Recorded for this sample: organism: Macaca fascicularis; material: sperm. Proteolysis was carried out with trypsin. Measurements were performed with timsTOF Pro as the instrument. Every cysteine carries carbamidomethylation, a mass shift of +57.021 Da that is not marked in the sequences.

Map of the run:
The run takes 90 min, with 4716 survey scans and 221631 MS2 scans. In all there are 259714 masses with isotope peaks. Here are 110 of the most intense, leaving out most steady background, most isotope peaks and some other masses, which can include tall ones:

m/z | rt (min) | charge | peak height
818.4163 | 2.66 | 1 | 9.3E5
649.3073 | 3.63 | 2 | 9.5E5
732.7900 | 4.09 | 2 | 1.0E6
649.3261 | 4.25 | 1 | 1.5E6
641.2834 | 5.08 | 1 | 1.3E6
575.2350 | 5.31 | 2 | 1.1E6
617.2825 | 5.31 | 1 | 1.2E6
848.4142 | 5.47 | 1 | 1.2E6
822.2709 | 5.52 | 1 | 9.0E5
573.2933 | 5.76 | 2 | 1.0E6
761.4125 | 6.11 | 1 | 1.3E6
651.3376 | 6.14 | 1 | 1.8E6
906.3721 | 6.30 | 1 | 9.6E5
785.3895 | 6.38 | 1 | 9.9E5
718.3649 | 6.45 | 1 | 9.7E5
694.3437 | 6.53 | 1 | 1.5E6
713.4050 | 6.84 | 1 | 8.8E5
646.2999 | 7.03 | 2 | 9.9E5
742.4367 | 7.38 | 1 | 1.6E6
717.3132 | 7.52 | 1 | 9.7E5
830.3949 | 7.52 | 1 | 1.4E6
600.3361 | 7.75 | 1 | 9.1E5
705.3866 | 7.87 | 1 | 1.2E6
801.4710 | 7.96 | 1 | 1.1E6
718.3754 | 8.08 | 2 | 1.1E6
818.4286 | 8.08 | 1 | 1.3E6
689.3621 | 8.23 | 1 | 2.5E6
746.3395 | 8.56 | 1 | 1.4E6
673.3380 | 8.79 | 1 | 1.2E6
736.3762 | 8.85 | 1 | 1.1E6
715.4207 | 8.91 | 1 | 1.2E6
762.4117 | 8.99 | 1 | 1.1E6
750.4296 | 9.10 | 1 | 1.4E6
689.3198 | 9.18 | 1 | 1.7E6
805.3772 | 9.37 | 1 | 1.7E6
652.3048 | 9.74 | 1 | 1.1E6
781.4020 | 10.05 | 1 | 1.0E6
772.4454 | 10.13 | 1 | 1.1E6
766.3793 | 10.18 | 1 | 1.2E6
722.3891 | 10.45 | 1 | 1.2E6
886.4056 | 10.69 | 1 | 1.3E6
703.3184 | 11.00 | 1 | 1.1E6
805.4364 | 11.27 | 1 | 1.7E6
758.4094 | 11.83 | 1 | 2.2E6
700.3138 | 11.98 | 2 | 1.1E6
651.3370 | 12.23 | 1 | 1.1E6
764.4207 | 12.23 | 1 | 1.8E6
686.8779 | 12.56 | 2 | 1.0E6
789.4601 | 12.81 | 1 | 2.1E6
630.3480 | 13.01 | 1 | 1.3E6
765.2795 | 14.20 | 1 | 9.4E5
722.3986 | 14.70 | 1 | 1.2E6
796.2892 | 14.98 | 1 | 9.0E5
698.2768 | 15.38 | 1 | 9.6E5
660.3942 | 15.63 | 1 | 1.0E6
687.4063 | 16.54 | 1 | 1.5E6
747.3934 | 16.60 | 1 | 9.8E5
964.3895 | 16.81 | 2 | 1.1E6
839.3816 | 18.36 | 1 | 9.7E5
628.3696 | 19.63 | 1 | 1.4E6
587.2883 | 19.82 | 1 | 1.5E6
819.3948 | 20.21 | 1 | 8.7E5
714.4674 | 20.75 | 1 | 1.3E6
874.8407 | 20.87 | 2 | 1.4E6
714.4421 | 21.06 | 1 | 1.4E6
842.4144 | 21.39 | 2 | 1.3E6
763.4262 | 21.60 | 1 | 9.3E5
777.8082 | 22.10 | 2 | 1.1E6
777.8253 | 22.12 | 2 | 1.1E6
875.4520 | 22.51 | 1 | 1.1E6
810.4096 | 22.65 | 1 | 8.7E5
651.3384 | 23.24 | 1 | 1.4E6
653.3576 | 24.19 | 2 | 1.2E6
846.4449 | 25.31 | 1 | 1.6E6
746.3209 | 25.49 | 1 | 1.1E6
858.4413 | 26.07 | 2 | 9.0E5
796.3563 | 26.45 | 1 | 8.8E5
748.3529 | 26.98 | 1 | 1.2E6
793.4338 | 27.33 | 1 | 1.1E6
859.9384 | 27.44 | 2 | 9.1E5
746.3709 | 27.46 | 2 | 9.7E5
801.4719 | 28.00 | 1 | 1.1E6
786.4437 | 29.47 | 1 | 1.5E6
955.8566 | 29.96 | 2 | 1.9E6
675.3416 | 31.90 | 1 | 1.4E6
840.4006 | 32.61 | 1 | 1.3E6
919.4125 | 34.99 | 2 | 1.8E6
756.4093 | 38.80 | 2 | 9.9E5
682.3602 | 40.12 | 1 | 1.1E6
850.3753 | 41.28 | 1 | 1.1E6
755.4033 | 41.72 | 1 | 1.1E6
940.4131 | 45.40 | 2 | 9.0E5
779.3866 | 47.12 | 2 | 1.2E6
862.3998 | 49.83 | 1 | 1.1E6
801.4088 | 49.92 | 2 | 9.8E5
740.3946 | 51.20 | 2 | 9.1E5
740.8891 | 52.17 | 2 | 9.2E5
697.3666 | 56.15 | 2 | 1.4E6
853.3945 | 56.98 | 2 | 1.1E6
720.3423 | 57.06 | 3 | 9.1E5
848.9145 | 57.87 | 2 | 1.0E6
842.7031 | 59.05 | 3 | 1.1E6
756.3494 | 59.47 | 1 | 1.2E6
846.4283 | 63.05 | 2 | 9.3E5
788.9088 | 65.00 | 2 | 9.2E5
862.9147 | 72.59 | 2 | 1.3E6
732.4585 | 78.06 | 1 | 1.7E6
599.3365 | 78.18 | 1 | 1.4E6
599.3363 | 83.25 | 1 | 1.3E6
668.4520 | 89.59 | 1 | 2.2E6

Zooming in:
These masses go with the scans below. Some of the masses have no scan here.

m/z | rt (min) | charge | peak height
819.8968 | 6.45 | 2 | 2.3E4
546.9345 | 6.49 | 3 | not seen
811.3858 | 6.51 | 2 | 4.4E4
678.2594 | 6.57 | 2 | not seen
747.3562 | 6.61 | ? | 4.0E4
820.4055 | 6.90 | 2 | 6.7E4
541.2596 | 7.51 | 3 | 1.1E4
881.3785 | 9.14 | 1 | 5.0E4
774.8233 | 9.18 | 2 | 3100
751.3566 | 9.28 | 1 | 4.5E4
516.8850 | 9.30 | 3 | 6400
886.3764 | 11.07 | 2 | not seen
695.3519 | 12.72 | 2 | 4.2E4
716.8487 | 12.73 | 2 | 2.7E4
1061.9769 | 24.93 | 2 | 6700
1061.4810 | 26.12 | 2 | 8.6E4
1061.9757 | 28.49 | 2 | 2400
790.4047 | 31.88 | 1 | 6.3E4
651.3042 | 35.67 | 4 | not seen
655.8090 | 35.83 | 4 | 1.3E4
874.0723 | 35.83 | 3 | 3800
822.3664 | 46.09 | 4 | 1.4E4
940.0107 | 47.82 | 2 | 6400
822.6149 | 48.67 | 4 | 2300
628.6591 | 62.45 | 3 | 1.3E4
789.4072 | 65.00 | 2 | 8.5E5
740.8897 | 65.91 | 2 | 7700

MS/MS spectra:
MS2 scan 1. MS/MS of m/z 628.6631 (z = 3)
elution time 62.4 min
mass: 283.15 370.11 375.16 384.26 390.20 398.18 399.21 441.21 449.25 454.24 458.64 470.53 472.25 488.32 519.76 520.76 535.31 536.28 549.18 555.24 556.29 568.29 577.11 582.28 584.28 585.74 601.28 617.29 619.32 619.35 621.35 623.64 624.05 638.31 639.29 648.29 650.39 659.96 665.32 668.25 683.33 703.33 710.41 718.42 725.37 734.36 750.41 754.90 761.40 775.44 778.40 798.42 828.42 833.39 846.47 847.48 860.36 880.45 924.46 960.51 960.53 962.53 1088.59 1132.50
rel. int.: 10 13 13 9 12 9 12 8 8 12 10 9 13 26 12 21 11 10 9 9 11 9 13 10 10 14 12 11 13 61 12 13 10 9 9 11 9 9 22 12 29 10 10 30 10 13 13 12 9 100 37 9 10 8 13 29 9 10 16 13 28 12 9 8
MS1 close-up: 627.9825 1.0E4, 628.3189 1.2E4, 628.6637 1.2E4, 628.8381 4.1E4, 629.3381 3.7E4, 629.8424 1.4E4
Marked peaks:
y4	488.32
y5 +M	619.35
y6 +V	718.42
y7 +G	775.44
y8 +A	846.47
y9 +N	960.53
y10 +Q	1088.59
b5	582.28
b6 +T	683.33
b8 +LQ	924.46
y3-NH3	384.26
y9-NH3²⁺	472.25
y10-NH3²⁺	536.28
b6-H2O	665.32
b7-H2O	778.40
Top candidate: PQNIETLQNAGVMSLLR
Probability correct: 0.99

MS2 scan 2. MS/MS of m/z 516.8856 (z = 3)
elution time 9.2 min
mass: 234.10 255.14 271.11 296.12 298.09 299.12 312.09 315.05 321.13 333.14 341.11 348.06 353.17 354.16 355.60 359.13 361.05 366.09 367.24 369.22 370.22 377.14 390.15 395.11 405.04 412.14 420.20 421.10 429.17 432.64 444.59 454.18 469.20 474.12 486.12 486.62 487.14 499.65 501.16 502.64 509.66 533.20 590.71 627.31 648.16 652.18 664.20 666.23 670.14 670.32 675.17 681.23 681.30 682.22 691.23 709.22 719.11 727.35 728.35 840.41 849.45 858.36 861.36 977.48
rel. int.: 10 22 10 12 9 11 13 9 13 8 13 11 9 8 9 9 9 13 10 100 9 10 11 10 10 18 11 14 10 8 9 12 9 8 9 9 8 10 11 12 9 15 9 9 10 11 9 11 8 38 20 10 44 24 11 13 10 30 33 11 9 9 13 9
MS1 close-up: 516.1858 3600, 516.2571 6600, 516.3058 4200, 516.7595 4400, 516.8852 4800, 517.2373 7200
Marked peaks:
y3 +PPR	369.22
y5 +WD	670.32
y6 +G	727.35
y7 +I	840.41
y8 +H	977.48
b3 +NCH	412.14
b5 +CH	709.22
b8²⁺ +IGW	533.20
b9²⁺ +D	590.71
y2-NH3	255.14
b3-NH3	395.11
a5	681.23
Top candidate: NCHCHIGWDPPR
Probability correct: 0.99

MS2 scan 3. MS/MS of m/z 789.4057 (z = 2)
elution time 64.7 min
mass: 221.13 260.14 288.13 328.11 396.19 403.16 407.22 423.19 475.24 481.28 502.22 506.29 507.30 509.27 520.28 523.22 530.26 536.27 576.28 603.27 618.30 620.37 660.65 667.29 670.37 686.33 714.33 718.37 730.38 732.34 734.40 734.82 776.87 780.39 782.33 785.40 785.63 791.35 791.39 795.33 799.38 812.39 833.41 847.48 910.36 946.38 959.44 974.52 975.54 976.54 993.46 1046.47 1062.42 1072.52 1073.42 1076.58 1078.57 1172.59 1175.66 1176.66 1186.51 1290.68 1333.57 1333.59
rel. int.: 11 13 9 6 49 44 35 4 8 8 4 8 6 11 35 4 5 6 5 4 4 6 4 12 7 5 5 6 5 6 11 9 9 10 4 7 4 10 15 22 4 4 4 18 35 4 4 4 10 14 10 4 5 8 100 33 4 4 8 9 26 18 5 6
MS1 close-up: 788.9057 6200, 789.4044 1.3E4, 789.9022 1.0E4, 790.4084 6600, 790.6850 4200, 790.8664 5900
Marked peaks:
y3 +PYK	407.22
y4 +V	506.29
y6 +DI	734.40
y7 +L	847.48
y8 +Q	975.54
y9 +T	1076.58
y10 +V	1175.66
y11 +D	1290.68
b2 +TW	288.13
b3 +D	403.16
b4 +V	502.22
b5 +T	603.27
b8 +QLD	959.44
b9 +I	1072.52
y12-NH3²⁺	730.38
a2	260.14
precursor-H2O²⁺	780.39
y10+i	1176.66
Top candidate: TWDVTQLDIVPYK
Probability correct: 0.99

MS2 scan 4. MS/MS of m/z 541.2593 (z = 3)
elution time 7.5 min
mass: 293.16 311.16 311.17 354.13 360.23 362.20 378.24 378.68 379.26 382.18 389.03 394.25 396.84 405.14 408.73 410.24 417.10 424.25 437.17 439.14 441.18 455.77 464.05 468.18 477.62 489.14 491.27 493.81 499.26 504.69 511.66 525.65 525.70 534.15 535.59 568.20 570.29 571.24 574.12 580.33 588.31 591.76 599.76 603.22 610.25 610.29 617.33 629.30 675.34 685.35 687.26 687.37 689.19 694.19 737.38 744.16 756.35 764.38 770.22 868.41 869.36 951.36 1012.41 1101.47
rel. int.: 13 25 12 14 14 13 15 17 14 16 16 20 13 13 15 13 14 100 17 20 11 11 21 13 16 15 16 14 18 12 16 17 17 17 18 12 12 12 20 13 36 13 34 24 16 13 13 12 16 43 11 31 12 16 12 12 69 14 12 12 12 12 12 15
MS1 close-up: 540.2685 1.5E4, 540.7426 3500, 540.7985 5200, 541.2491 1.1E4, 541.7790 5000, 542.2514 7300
Marked peaks:
y3 +SQK	362.20
y4 +H	499.26
y6 +QE	756.35
y6²⁺	378.68
b7	737.38
y5-H2O	610.29
precursor-NH3³⁺	535.59
Top candidate: [-17.0265]-QVTIPSQEQEHSQK
Probability correct: 0.90

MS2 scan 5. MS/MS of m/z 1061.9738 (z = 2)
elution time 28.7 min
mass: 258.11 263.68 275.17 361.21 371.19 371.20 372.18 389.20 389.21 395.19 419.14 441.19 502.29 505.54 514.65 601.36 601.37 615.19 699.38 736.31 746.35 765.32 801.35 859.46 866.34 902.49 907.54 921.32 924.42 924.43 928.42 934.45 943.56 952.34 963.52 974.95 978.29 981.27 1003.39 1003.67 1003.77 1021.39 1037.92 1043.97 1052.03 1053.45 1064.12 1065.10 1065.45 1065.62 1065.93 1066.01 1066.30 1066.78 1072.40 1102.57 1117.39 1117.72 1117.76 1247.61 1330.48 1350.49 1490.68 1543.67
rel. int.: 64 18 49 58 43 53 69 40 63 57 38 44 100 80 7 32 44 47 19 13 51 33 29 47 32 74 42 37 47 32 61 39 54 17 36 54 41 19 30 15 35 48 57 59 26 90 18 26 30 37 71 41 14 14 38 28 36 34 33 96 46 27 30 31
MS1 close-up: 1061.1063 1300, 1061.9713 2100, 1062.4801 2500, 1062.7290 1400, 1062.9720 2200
Marked peaks:
y3 +AGK	275.17
y4 +N	389.21
y5 +I	502.29
y6 +V	601.37
y11	1102.57
y15	1490.68
y18²⁺ +IN[+0.9840]E	924.43
y19²⁺ +T	974.95
b4	389.20
b10	1021.39
y4-H2O	371.20
y16-H2O²⁺	801.35
b3-H2O	258.11
b4-H2O	371.19
b10-H2O	1003.39
a4	361.21
precursor-NH3²⁺	1053.45
Top candidate: SSTIN[+0.9840]EEDGSSEEGVVINAGK
Probability correct: 0.80

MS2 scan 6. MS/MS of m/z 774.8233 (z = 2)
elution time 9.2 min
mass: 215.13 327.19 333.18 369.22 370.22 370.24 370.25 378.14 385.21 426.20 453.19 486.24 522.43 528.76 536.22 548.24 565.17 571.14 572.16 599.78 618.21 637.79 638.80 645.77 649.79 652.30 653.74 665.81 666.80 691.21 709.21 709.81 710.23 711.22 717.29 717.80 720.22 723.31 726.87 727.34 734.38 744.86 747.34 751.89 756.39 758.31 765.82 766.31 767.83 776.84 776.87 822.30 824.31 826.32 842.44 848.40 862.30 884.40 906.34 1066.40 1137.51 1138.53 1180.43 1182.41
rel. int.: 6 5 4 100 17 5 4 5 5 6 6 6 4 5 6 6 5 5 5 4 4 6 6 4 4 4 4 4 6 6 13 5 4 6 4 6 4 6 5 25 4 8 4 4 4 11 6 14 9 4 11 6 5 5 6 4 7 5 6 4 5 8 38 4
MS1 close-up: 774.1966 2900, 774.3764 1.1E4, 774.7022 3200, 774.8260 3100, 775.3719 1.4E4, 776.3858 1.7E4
Same neutral mass as scan 2, in a different charge state and at about the same time. The peaks in common include scan 2's b5, y3 and y6.
Marked peaks:
y3 +PPR	369.22
y6 +GWD	727.34
y9 +CHI	1137.51
y10²⁺ +H	637.79
y11²⁺ +C	717.80
b4	572.16
b5 +H	709.21
b6 +I	822.30
b9 +GWD	1180.43
b5-H2O	691.21
b7-NH3	862.30
precursor-H2O²⁺	765.82
precursor-NH3²⁺	766.31
Top candidate: NCHCHIGWDPPR
Probability correct: 0.90

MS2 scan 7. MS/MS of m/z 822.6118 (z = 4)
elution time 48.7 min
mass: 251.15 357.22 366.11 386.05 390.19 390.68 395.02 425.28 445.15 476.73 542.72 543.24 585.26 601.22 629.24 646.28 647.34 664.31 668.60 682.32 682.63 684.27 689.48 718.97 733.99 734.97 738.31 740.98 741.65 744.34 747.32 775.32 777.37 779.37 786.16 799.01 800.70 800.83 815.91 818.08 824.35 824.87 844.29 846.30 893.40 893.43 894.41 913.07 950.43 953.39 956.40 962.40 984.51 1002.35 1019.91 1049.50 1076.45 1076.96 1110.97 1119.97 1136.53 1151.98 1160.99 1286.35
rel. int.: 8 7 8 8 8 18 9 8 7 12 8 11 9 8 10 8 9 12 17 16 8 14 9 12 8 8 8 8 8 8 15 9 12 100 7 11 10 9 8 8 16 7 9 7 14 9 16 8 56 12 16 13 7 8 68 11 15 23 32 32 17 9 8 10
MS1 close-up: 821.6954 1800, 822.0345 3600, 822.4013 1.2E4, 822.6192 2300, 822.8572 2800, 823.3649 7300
Marked peaks:
y6	682.32
y7 +P	779.37
y7²⁺	390.19
y8 +N	893.43
y9 +G	950.43
y10 +V	1049.50
y11 +S	1136.53
b2 +LH	251.15
b6	684.27
b7 +C	844.29
b17²⁺	1019.91
b18²⁺ +L	1076.45
b19²⁺ +S	1119.97
b21³⁺ +VG	799.01
y6-H2O	664.31
b19-H2O²⁺	1110.97
b20-NH3²⁺	1160.99
b18²⁺+i	1076.96
Top candidate: LHCN[+0.9840]SACLTNTIHCPEELSVGNPEGAFMK
Probability correct: 0.70
Not ruled out: LHCNSACLTN[+0.9840]TIHCPEELSVGNPEGAFMK (0.10)
Same sequence; the site is what is uncertain.

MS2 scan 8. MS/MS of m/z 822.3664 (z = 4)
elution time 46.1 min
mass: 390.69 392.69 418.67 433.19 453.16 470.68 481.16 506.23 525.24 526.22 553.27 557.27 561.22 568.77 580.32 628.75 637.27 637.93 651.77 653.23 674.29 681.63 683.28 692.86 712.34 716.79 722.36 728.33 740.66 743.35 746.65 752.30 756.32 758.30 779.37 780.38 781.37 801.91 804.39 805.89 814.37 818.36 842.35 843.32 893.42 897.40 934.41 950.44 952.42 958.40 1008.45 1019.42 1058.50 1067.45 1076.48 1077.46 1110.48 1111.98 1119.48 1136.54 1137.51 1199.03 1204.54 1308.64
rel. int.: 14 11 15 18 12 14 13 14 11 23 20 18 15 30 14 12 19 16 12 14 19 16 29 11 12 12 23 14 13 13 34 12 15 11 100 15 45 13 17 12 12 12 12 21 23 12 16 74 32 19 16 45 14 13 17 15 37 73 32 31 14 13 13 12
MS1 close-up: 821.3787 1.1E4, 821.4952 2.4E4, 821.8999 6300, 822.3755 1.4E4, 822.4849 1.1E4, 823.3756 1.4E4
Marked peaks:
y5	553.27
y7 +PE	779.37
y8 +N	893.42
y9 +G	950.44
y11 +SV	1136.54
y11²⁺	568.77
y19²⁺	1058.50
b6	683.28
b7 +C	843.32
b17²⁺	1019.42
b19²⁺ +LS	1119.48
b19³⁺	746.65
b18-NH3²⁺	1067.45
b19-H2O²⁺	1110.48
Top candidate: LHCNSACLTNTIHCPEELSVGNPEGAFMK
Probability correct: 0.90

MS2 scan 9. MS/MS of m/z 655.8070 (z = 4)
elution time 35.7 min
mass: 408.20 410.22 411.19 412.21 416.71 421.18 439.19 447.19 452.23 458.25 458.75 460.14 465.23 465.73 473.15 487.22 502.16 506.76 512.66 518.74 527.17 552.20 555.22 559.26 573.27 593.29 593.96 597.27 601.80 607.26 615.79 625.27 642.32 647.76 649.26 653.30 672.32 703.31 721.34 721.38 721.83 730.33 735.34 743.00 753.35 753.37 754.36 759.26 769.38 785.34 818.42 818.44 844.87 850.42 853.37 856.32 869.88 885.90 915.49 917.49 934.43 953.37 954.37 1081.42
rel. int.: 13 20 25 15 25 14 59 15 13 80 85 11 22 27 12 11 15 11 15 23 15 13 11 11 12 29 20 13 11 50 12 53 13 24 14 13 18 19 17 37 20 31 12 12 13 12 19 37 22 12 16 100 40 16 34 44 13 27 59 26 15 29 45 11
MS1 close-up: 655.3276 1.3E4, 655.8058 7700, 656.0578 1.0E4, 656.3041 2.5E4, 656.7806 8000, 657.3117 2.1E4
Marked peaks:
y5	593.29
y6 +K	721.38
y7 +P	818.44
y8 +P	915.49
y8²⁺	458.25
y15²⁺	885.90
y16²⁺ +P	934.43
b4	439.19
b5 +W	625.27
b6 +K	753.37
b7 +P	850.42
b10²⁺ +PPW	615.79
b12²⁺ +ND	730.33
b12³⁺	487.22
b14²⁺ +MD	853.37
y9-H2O²⁺	506.76
b4-H2O	421.18
b5-H2O	607.26
b6-H2O	735.34
b7-H2O²⁺	416.71
b8-H2O²⁺	465.23
b8-NH3²⁺	465.73
b12-H2O²⁺	721.34
b12-NH3²⁺	721.83
b14-NH3²⁺	844.87
a4	411.19
DTMV internal	447.19
HWK internal	452.23
y8²⁺+i	458.75
Top candidate: ETAHWKPPPWNDMDPPKDTMVK
Probability correct: 0.90

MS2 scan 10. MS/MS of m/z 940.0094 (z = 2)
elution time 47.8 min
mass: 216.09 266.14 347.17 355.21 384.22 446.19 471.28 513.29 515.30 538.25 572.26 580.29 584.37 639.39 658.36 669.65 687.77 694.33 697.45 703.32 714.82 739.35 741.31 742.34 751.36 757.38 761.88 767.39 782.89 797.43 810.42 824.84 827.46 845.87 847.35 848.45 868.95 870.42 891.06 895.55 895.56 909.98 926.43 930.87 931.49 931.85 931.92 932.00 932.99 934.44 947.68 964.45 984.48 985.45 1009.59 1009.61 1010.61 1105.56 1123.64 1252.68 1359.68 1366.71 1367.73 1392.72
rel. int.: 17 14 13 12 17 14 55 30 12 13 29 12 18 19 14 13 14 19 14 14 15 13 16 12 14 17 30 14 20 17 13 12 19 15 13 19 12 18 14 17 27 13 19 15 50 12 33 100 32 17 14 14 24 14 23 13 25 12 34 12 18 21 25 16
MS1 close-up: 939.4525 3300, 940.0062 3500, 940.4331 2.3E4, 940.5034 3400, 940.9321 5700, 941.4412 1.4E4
Marked peaks:
y4	471.28
y5 +L	584.37
y6 +L	697.45
y8 +PT	895.56
y9 +N	1009.61
y10 +N	1123.64
y11 +E	1252.68
y12 +N	1366.71
y14²⁺ +NI	797.43
b5	513.29
b8 +NEN	870.42
b9 +N	984.48
b7-NH3	739.35
precursor-NH3²⁺	931.49
precursor-NH3²⁺+i	932.00
Top candidate: ALTNINENNPTLLNPIK
Probability correct: 0.99

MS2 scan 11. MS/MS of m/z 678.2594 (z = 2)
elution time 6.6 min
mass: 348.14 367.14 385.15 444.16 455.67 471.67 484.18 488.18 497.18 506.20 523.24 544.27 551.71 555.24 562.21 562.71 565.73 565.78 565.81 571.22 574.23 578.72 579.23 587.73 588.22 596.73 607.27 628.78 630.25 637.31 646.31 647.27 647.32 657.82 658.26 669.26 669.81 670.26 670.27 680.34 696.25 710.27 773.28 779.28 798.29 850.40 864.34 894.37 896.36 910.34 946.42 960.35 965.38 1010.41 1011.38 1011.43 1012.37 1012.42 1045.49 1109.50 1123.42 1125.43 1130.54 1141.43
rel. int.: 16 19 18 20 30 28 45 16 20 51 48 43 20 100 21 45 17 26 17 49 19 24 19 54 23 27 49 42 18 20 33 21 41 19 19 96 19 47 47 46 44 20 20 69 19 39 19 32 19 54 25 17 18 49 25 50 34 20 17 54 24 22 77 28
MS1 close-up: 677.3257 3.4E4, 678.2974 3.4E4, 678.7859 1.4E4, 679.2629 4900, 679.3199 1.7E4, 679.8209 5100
Marked peaks:
y5	670.27
y7 +SH	894.37
y9 +SC	1141.43
y9²⁺	571.22
b7	773.28
b8 +H	910.34
b8²⁺	455.67
b9 +T	1011.38
b9²⁺	506.20
b10²⁺ +Y	587.73
y9-H2O	1123.42
y9-H2O²⁺	562.21
b4-H2O	444.16
b9-H2O²⁺	497.18
b10-H2O²⁺	578.72
precursor-H2O²⁺	669.26
Top candidate: DVSCSHSHTYY
Probability correct: 0.99

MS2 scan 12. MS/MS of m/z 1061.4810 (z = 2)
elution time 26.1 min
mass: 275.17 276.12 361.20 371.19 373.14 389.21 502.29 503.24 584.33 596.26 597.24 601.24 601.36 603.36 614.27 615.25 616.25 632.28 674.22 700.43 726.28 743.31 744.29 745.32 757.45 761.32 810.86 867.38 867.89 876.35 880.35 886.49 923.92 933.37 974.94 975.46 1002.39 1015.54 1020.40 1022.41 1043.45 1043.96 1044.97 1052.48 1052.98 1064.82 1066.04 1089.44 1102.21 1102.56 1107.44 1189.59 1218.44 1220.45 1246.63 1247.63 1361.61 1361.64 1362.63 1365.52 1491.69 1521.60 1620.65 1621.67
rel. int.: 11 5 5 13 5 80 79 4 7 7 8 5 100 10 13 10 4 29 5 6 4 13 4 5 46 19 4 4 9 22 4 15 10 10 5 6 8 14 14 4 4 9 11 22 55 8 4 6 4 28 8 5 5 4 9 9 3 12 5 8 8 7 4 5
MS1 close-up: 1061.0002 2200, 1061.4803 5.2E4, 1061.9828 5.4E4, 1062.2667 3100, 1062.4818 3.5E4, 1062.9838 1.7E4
Marked peaks:
y3 +AGK	275.17
y5 +IN	502.29
y6 +V	601.36
y7 +V	700.43
y8 +G	757.45
y9 +E	886.49
y10 +E	1015.54
y11 +S	1102.56
y12 +S	1189.59
y13 +G	1246.63
y14 +D	1361.64
y17²⁺ +NEE	867.38
y18²⁺ +I	923.92
b3 +SST	276.12
b5 +IN	503.24
b6 +E	632.28
b7 +E	761.32
b8 +D	876.35
b9 +G	933.37
b10 +S	1020.40
b11 +S	1107.44
b13 +EE	1365.52
b15 +GV	1521.60
b16 +V	1620.65
y6-NH3	584.33
b4-H2O	371.19
b6-H2O	614.27
b6-NH3	615.25
b7-H2O	743.31
b7-NH3	744.29
b10-H2O	1002.39
b11-H2O	1089.44
precursor-H2O²⁺	1052.48
precursor-NH3²⁺	1052.98
y13+i	1247.63
Top candidate: SSTINEEDGSSEEGVVINAGK
Probability correct: 0.99

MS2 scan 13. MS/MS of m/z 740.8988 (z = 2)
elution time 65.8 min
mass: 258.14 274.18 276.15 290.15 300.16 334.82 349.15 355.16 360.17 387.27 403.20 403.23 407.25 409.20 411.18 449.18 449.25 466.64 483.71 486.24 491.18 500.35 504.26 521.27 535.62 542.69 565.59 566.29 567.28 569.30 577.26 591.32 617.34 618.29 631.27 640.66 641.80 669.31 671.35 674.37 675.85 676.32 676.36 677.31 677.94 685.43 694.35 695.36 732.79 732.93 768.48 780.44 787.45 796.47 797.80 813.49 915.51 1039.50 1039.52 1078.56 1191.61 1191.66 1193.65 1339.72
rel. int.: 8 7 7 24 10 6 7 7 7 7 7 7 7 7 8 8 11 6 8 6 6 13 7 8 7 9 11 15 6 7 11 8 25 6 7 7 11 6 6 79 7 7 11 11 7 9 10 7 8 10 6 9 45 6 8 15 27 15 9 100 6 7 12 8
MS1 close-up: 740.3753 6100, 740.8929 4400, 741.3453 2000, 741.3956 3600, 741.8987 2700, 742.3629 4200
Marked peaks:
y2 +EK	276.15
y4 +LD	504.26
y5 +L	617.34
y6 +G	674.37
y7 +I	787.45
y8 +Q	915.51
y9 +Y	1078.56
y10 +L	1191.66
b3 +AAF	290.15
b4 +L	403.23
b5 +Y	566.29
b6 +Q	694.35
y2-H2O	258.14
y4-H2O	486.24
y8-H2O²⁺	449.25
b6-NH3	677.31
Top candidate: AAFLYQIGLLDEK
Probability correct: 0.99

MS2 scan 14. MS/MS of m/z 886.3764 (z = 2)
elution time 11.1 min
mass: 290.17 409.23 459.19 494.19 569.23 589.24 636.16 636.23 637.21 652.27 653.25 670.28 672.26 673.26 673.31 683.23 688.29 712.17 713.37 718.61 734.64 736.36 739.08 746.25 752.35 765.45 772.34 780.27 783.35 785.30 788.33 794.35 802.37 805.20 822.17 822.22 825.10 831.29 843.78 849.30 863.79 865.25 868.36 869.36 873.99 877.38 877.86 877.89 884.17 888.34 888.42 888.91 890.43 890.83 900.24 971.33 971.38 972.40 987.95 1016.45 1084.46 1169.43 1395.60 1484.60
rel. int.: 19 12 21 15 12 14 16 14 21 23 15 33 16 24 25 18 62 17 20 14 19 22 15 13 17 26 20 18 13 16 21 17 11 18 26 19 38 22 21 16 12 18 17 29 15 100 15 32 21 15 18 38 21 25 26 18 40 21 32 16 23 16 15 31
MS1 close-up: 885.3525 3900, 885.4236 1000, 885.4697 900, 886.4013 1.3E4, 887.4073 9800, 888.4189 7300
Marked peaks:
y5	670.28
y6 +D	785.30
y7 +W	971.38
y8 +I	1084.46
b6	688.29
y5-H2O	652.27
y5-NH3	653.25
b5-H2O	569.23
b7-H2O	783.35
precursor-H2O²⁺	877.38
precursor-NH3²⁺	877.86
Top candidate: ETNNQTIWDEHDNR
Probability correct: 0.85

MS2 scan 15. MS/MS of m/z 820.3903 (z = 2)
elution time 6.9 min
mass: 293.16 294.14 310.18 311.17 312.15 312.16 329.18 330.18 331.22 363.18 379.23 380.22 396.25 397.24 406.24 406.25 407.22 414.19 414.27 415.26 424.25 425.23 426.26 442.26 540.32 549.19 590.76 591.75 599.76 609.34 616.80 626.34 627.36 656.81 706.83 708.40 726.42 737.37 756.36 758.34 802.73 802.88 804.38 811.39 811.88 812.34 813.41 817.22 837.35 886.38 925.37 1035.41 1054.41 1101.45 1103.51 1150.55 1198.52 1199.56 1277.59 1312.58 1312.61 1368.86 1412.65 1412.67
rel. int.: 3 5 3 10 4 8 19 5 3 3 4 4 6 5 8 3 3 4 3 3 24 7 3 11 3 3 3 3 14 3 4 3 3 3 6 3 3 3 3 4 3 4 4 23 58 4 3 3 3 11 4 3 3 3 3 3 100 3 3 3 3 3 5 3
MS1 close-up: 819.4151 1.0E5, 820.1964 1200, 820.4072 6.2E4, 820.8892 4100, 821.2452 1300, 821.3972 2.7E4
Marked peaks:
y3 +SQ[+0.9840]K	363.18
y7	886.38
y10 +PSQ	1198.52
y10²⁺	599.76
y12 +TI	1412.67
y12²⁺	706.83
y13²⁺ +V	756.36
b3 +QVT	329.18
b4 +I	442.26
b6 +PS	626.34
b11	1277.59
y10-H2O²⁺	590.76
b3-H2O	311.17
b3-NH3	312.15
b4-H2O	424.25
b4-NH3	425.23
b7-NH3	737.37
precursor-H2O²⁺	811.39
precursor-NH3²⁺	811.88
Top candidate: QVTIPSQEQEHSQ[+0.9840]K
Probability correct: 0.85
Not ruled out: QVTIPSQEQ[+0.9840]EHSQK (0.10)
Same sequence; the site is what is uncertain.

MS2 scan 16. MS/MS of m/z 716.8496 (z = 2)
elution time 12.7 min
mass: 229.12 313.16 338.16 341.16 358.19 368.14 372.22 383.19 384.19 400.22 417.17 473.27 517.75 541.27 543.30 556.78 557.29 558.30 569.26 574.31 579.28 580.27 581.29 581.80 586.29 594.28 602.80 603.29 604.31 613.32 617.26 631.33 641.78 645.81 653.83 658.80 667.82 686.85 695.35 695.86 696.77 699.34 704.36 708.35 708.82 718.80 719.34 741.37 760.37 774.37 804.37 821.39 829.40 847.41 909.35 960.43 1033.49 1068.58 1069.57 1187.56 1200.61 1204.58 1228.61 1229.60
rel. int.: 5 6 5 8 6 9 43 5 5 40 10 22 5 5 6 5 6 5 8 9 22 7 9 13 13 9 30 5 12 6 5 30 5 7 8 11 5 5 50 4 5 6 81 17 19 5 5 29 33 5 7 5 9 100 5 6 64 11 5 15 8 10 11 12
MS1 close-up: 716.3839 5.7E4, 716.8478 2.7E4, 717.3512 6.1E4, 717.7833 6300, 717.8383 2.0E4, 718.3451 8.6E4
Marked peaks:
y3 +PQK	372.22
y4 +T	473.27
y5 +T	574.31
y6 +G	631.33
y7 +E	760.37
y8 +S	847.41
y9 +W	1033.49
y10 +K[+43.0058]	1204.58
y10²⁺	602.80
b2 +VE	229.12
b3 +K[+43.0058]	400.22
b4 +W	586.29
b8	960.43
y5-NH3	557.29
y6-H2O	613.32
y8-H2O	829.40
y10-NH3	1187.56
y10-NH3²⁺	594.28
y11-NH3²⁺	658.80
b3-NH3	383.19
b4-NH3	569.26
a4	558.30
precursor-NH3²⁺	708.35
Top candidate: VEK[+43.0058]WSEGTTPQK
Probability correct: 0.90

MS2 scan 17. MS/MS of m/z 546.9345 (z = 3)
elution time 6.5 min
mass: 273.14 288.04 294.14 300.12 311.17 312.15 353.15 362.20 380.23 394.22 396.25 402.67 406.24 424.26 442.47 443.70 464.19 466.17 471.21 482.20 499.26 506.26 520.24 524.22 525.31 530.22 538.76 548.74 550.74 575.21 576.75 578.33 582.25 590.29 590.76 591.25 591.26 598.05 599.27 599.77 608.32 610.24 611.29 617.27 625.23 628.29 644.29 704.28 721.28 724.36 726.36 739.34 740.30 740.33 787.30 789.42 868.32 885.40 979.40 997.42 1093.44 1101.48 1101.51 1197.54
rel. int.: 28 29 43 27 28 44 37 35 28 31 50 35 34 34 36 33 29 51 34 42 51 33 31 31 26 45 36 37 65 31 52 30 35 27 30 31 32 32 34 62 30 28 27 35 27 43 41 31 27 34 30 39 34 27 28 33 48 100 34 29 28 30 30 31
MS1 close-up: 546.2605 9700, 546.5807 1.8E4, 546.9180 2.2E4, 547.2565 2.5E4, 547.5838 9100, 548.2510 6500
Compared with scan 15, this peptide measures about 0.98 Da lighter. Shifted by that mass, divided by the ion's charge: that scan's y7 to 885.40, y10 to 1197.54, y10²⁺ to 599.27.
Marked peaks:
y3 +SQK	362.20
y4 +H	499.26
y5 +E	628.29
y7 +EQ	885.40
y9²⁺ +SQ	550.74
y10 +P	1197.54
y10²⁺	599.27
y10-NH3²⁺	590.76
b3-H2O	311.17
b3-NH3	312.15
b6-H2O	608.32
HSQ internal	353.15
QEHS internal	482.20
y10-NH3²⁺+i	591.26
Top candidate: QVTIPSQEQEHSQK
Probability correct: 0.90

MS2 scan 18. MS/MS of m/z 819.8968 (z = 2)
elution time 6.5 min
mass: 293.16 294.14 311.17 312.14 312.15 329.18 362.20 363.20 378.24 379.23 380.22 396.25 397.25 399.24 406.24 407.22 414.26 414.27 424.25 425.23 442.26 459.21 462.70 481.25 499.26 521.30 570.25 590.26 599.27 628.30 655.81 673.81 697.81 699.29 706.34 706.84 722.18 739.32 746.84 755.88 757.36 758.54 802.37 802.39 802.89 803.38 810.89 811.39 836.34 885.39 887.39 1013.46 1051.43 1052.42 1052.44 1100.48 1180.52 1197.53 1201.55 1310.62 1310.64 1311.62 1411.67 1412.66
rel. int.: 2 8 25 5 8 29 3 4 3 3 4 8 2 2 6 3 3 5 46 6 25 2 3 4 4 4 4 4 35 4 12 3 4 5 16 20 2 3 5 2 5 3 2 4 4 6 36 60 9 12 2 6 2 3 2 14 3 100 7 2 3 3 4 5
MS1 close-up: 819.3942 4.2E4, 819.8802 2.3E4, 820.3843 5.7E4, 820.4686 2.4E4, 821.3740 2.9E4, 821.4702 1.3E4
Same neutral mass as scan 17, in a different charge state and at about the same time. Shared peaks include scan 17's y3, y4, y5, y7, y10 and y10²⁺.
Marked peaks:
y3 +SQK	362.20
y4 +H	499.26
y5 +E	628.30
y7 +EQ	885.39
y8 +Q	1013.46
y9 +S	1100.48
y10 +P	1197.53
y10²⁺	599.27
y11 +I	1310.64
y11²⁺	655.81
y12 +T	1411.67
y12²⁺	706.34
y13²⁺ +V	755.88
b3 +QVT	329.18
b4 +I	442.26
b13²⁺	746.84
y4-H2O	481.25
y6-NH3	739.32
y10-NH3	1180.52
y10-H2O²⁺	590.26
y12-NH3²⁺	697.81
b3-H2O	311.17
b3-NH3	312.15
b4-H2O	424.25
b4-NH3	425.23
b5-H2O	521.30
b12-H2O²⁺	673.81
a4	414.27
precursor-H2O²⁺	810.89
precursor-NH3²⁺	811.39
PSQEQ internal	570.25
PSQEQE internal	699.29
y12²⁺+i	706.84
Top candidate: QVTIPSQEQEHSQK
Probability correct: 0.99

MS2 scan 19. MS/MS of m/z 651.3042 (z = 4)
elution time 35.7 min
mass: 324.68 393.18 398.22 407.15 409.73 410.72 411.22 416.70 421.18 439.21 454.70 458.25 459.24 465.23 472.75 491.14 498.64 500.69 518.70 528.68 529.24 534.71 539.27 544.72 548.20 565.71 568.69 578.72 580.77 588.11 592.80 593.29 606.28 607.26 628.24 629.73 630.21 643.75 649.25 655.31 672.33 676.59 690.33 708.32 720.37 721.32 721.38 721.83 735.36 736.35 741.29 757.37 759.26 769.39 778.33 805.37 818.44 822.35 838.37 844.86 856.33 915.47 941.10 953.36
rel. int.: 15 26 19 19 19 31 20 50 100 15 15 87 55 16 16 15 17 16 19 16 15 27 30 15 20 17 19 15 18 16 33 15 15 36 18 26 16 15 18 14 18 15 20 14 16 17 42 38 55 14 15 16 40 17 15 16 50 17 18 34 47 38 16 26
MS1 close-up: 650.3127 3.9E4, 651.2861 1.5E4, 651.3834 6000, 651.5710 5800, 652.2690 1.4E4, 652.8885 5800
Marked peaks:
y5	593.29
y6 +K	721.38
y7 +P	818.44
y7²⁺	409.73
y8²⁺ +P	458.25
b4	421.18
b5 +W	607.26
b6 +K	735.36
b7²⁺ +P	416.70
b8²⁺ +P	465.23
b11-NH3²⁺	655.31
b13-NH3²⁺	778.33
Top candidate: [-18.0106]-ETAHWKPPPWNDMDPPKDTMVK
Probability correct: 0.35

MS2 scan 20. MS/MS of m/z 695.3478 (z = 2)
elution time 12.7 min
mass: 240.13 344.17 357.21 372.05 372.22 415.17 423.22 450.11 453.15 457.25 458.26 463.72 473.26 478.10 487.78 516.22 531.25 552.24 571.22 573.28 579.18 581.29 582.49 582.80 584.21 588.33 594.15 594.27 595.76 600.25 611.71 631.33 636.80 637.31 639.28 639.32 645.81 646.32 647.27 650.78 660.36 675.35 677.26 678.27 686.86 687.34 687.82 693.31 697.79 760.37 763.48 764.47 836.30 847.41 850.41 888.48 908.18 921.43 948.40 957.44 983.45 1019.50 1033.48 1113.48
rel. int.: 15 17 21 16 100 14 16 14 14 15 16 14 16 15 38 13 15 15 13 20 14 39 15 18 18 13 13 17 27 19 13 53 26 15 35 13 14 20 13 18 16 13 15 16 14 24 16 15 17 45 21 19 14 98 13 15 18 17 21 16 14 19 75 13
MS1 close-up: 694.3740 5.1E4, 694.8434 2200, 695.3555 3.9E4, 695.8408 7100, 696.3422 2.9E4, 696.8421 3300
Compared with scan 16, this peptide measures about 43.00 Da lighter. Recurring here: scan 16's y3, y4, y6, y7, y8 and y9. Shifted by that mass, divided by the ion's charge: that scan's b3 to 357.21, y10²⁺ to 581.29.
Marked peaks:
y3 +PQK	372.22
y4 +T	473.26
y6 +GT	631.33
y7 +E	760.37
y8 +S	847.41
y9 +W	1033.48
y10²⁺ +K	581.29
y11²⁺ +E	645.81
b3 +VEK	357.21
y11-H2O²⁺	636.80
EKWS internal	531.25
Top candidate: VEKWSEGTTPQK
Probability correct: 0.99

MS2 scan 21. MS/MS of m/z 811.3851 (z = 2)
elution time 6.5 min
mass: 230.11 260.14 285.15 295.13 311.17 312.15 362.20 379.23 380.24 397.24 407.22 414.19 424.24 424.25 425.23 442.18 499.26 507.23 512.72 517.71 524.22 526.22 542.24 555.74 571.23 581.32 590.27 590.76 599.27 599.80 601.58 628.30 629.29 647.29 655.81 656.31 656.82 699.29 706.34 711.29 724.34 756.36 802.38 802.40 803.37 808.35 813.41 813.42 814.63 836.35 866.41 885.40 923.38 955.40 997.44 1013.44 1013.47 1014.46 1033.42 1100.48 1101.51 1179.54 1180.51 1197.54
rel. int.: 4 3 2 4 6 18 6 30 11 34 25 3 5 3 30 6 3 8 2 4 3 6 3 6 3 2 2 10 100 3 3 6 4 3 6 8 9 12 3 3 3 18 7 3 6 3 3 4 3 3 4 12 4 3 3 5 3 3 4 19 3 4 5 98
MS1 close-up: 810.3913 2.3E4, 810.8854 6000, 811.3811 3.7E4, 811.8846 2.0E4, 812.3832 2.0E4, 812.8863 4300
The same neutral mass as scan 4, at another charge. The peaks in common include that scan's y3, y4 and y6.
Marked peaks:
y3 +SQK	362.20
y4 +H	499.26
y5 +E	628.30
y6 +Q	756.36
y7 +E	885.40
y8 +Q	1013.47
y8²⁺	507.23
y9 +S	1100.48
y10 +P	1197.54
y10²⁺	599.27
y11²⁺ +I	655.81
y12²⁺ +T	706.34
b3 +[-17.0265]-QVT	312.15
b4 +I	425.23
b8	866.41
y9-NH3²⁺	542.24
y10-H2O	1179.54
y10-NH3	1180.51
y10-H2O²⁺	590.27
y10-NH3²⁺	590.76
b4-H2O	407.22
a4	397.24
precursor-H2O²⁺	802.38
PSQEQE internal	699.29
y11²⁺+i	656.31
y11²⁺+2i	656.82
y8+i	1014.46
Top candidate: [-17.0265]-QVTIPSQEQEHSQK
Probability correct: 0.99

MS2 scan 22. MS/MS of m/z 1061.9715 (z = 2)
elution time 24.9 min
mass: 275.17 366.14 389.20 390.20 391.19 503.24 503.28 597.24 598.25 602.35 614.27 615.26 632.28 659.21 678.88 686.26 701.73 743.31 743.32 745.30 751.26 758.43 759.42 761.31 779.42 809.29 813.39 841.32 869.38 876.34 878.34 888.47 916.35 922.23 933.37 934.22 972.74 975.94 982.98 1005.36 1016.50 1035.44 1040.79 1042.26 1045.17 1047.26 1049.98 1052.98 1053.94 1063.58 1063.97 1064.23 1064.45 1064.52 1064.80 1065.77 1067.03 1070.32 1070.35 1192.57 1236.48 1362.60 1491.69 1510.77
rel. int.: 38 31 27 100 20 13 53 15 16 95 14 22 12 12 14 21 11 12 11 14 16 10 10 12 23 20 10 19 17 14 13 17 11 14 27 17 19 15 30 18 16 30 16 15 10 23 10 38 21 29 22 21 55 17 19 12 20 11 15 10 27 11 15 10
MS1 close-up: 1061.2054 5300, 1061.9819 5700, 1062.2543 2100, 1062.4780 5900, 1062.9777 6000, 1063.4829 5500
Against scan 12, this peptide measures about 0.98 Da heavier. Recurring here: that scan's b5, b6, b7, b8, b9 and y3. Shifted by that mass: that scan's y5 to 503.28, y6 to 602.35, y8 to 758.43, y10 to 1016.50, y14 to 1362.60.
Marked peaks:
y3 +AGK	275.17
y4 +N[+0.9840]	390.20
y5 +I	503.28
y6 +V	602.35
y8 +GV	758.43
y10 +EE	1016.50
y14	1362.60
y15 +E	1491.69
b4	389.20
b5 +N	503.24
b6 +E	632.28
b7 +E	761.31
b8 +D	876.34
b9 +G	933.37
b12 +SSE	1236.48
b6-H2O	614.27
b6-NH3	615.26
b7-H2O	743.32
b9-NH3	916.35
precursor-H2O²⁺	1052.98
Top candidate: SSTINEEDGSSEEGVVIN[+0.9840]AGK
Probability correct: 0.85

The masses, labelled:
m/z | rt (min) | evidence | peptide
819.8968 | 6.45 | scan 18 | QVTIPSQEQEHSQK
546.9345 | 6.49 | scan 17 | QVTIPSQEQEHSQK
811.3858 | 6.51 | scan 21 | [-17.0265]-QVTIPSQEQEHSQK
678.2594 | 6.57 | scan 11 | DVSCSHSHTYY
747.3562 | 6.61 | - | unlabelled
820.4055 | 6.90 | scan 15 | QVTIPSQEQEHSQ[+0.9840]K (site uncertain)
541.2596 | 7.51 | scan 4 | [-17.0265]-QVTIPSQEQEHSQK
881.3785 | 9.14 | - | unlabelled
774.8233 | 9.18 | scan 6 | NCHCHIGWDPPR
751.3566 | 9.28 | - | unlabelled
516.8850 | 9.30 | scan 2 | NCHCHIGWDPPR
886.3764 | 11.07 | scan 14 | ETNNQTIWDEHDNR
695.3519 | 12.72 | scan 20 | VEKWSEGTTPQK
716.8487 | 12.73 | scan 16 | VEK[+43.0058]WSEGTTPQK
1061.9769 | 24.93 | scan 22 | SSTINEEDGSSEEGVVIN[+0.9840]AGK
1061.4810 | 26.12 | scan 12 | SSTINEEDGSSEEGVVINAGK
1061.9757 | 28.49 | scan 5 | SSTIN[+0.9840]EEDGSSEEGVVINAGK (uncertain)
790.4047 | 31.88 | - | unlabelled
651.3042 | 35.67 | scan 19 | [-18.0106]-ETAHWKPPPWNDMDPPKDTMVK (only a guess)
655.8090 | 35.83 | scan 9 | ETAHWKPPPWNDMDPPKDTMVK
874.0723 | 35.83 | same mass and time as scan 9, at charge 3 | ETAHWKPPPWNDMDPPKDTMVK
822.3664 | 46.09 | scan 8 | LHCNSACLTNTIHCPEELSVGNPEGAFMK
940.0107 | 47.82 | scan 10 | ALTNINENNPTLLNPIK
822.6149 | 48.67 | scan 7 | LHCN[+0.9840]SACLTNTIHCPEELSVGNPEGAFMK (site uncertain)
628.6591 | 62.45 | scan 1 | PQNIETLQNAGVMSLLR
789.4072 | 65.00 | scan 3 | TWDVTQLDIVPYK
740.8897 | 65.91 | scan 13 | AAFLYQIGLLDEK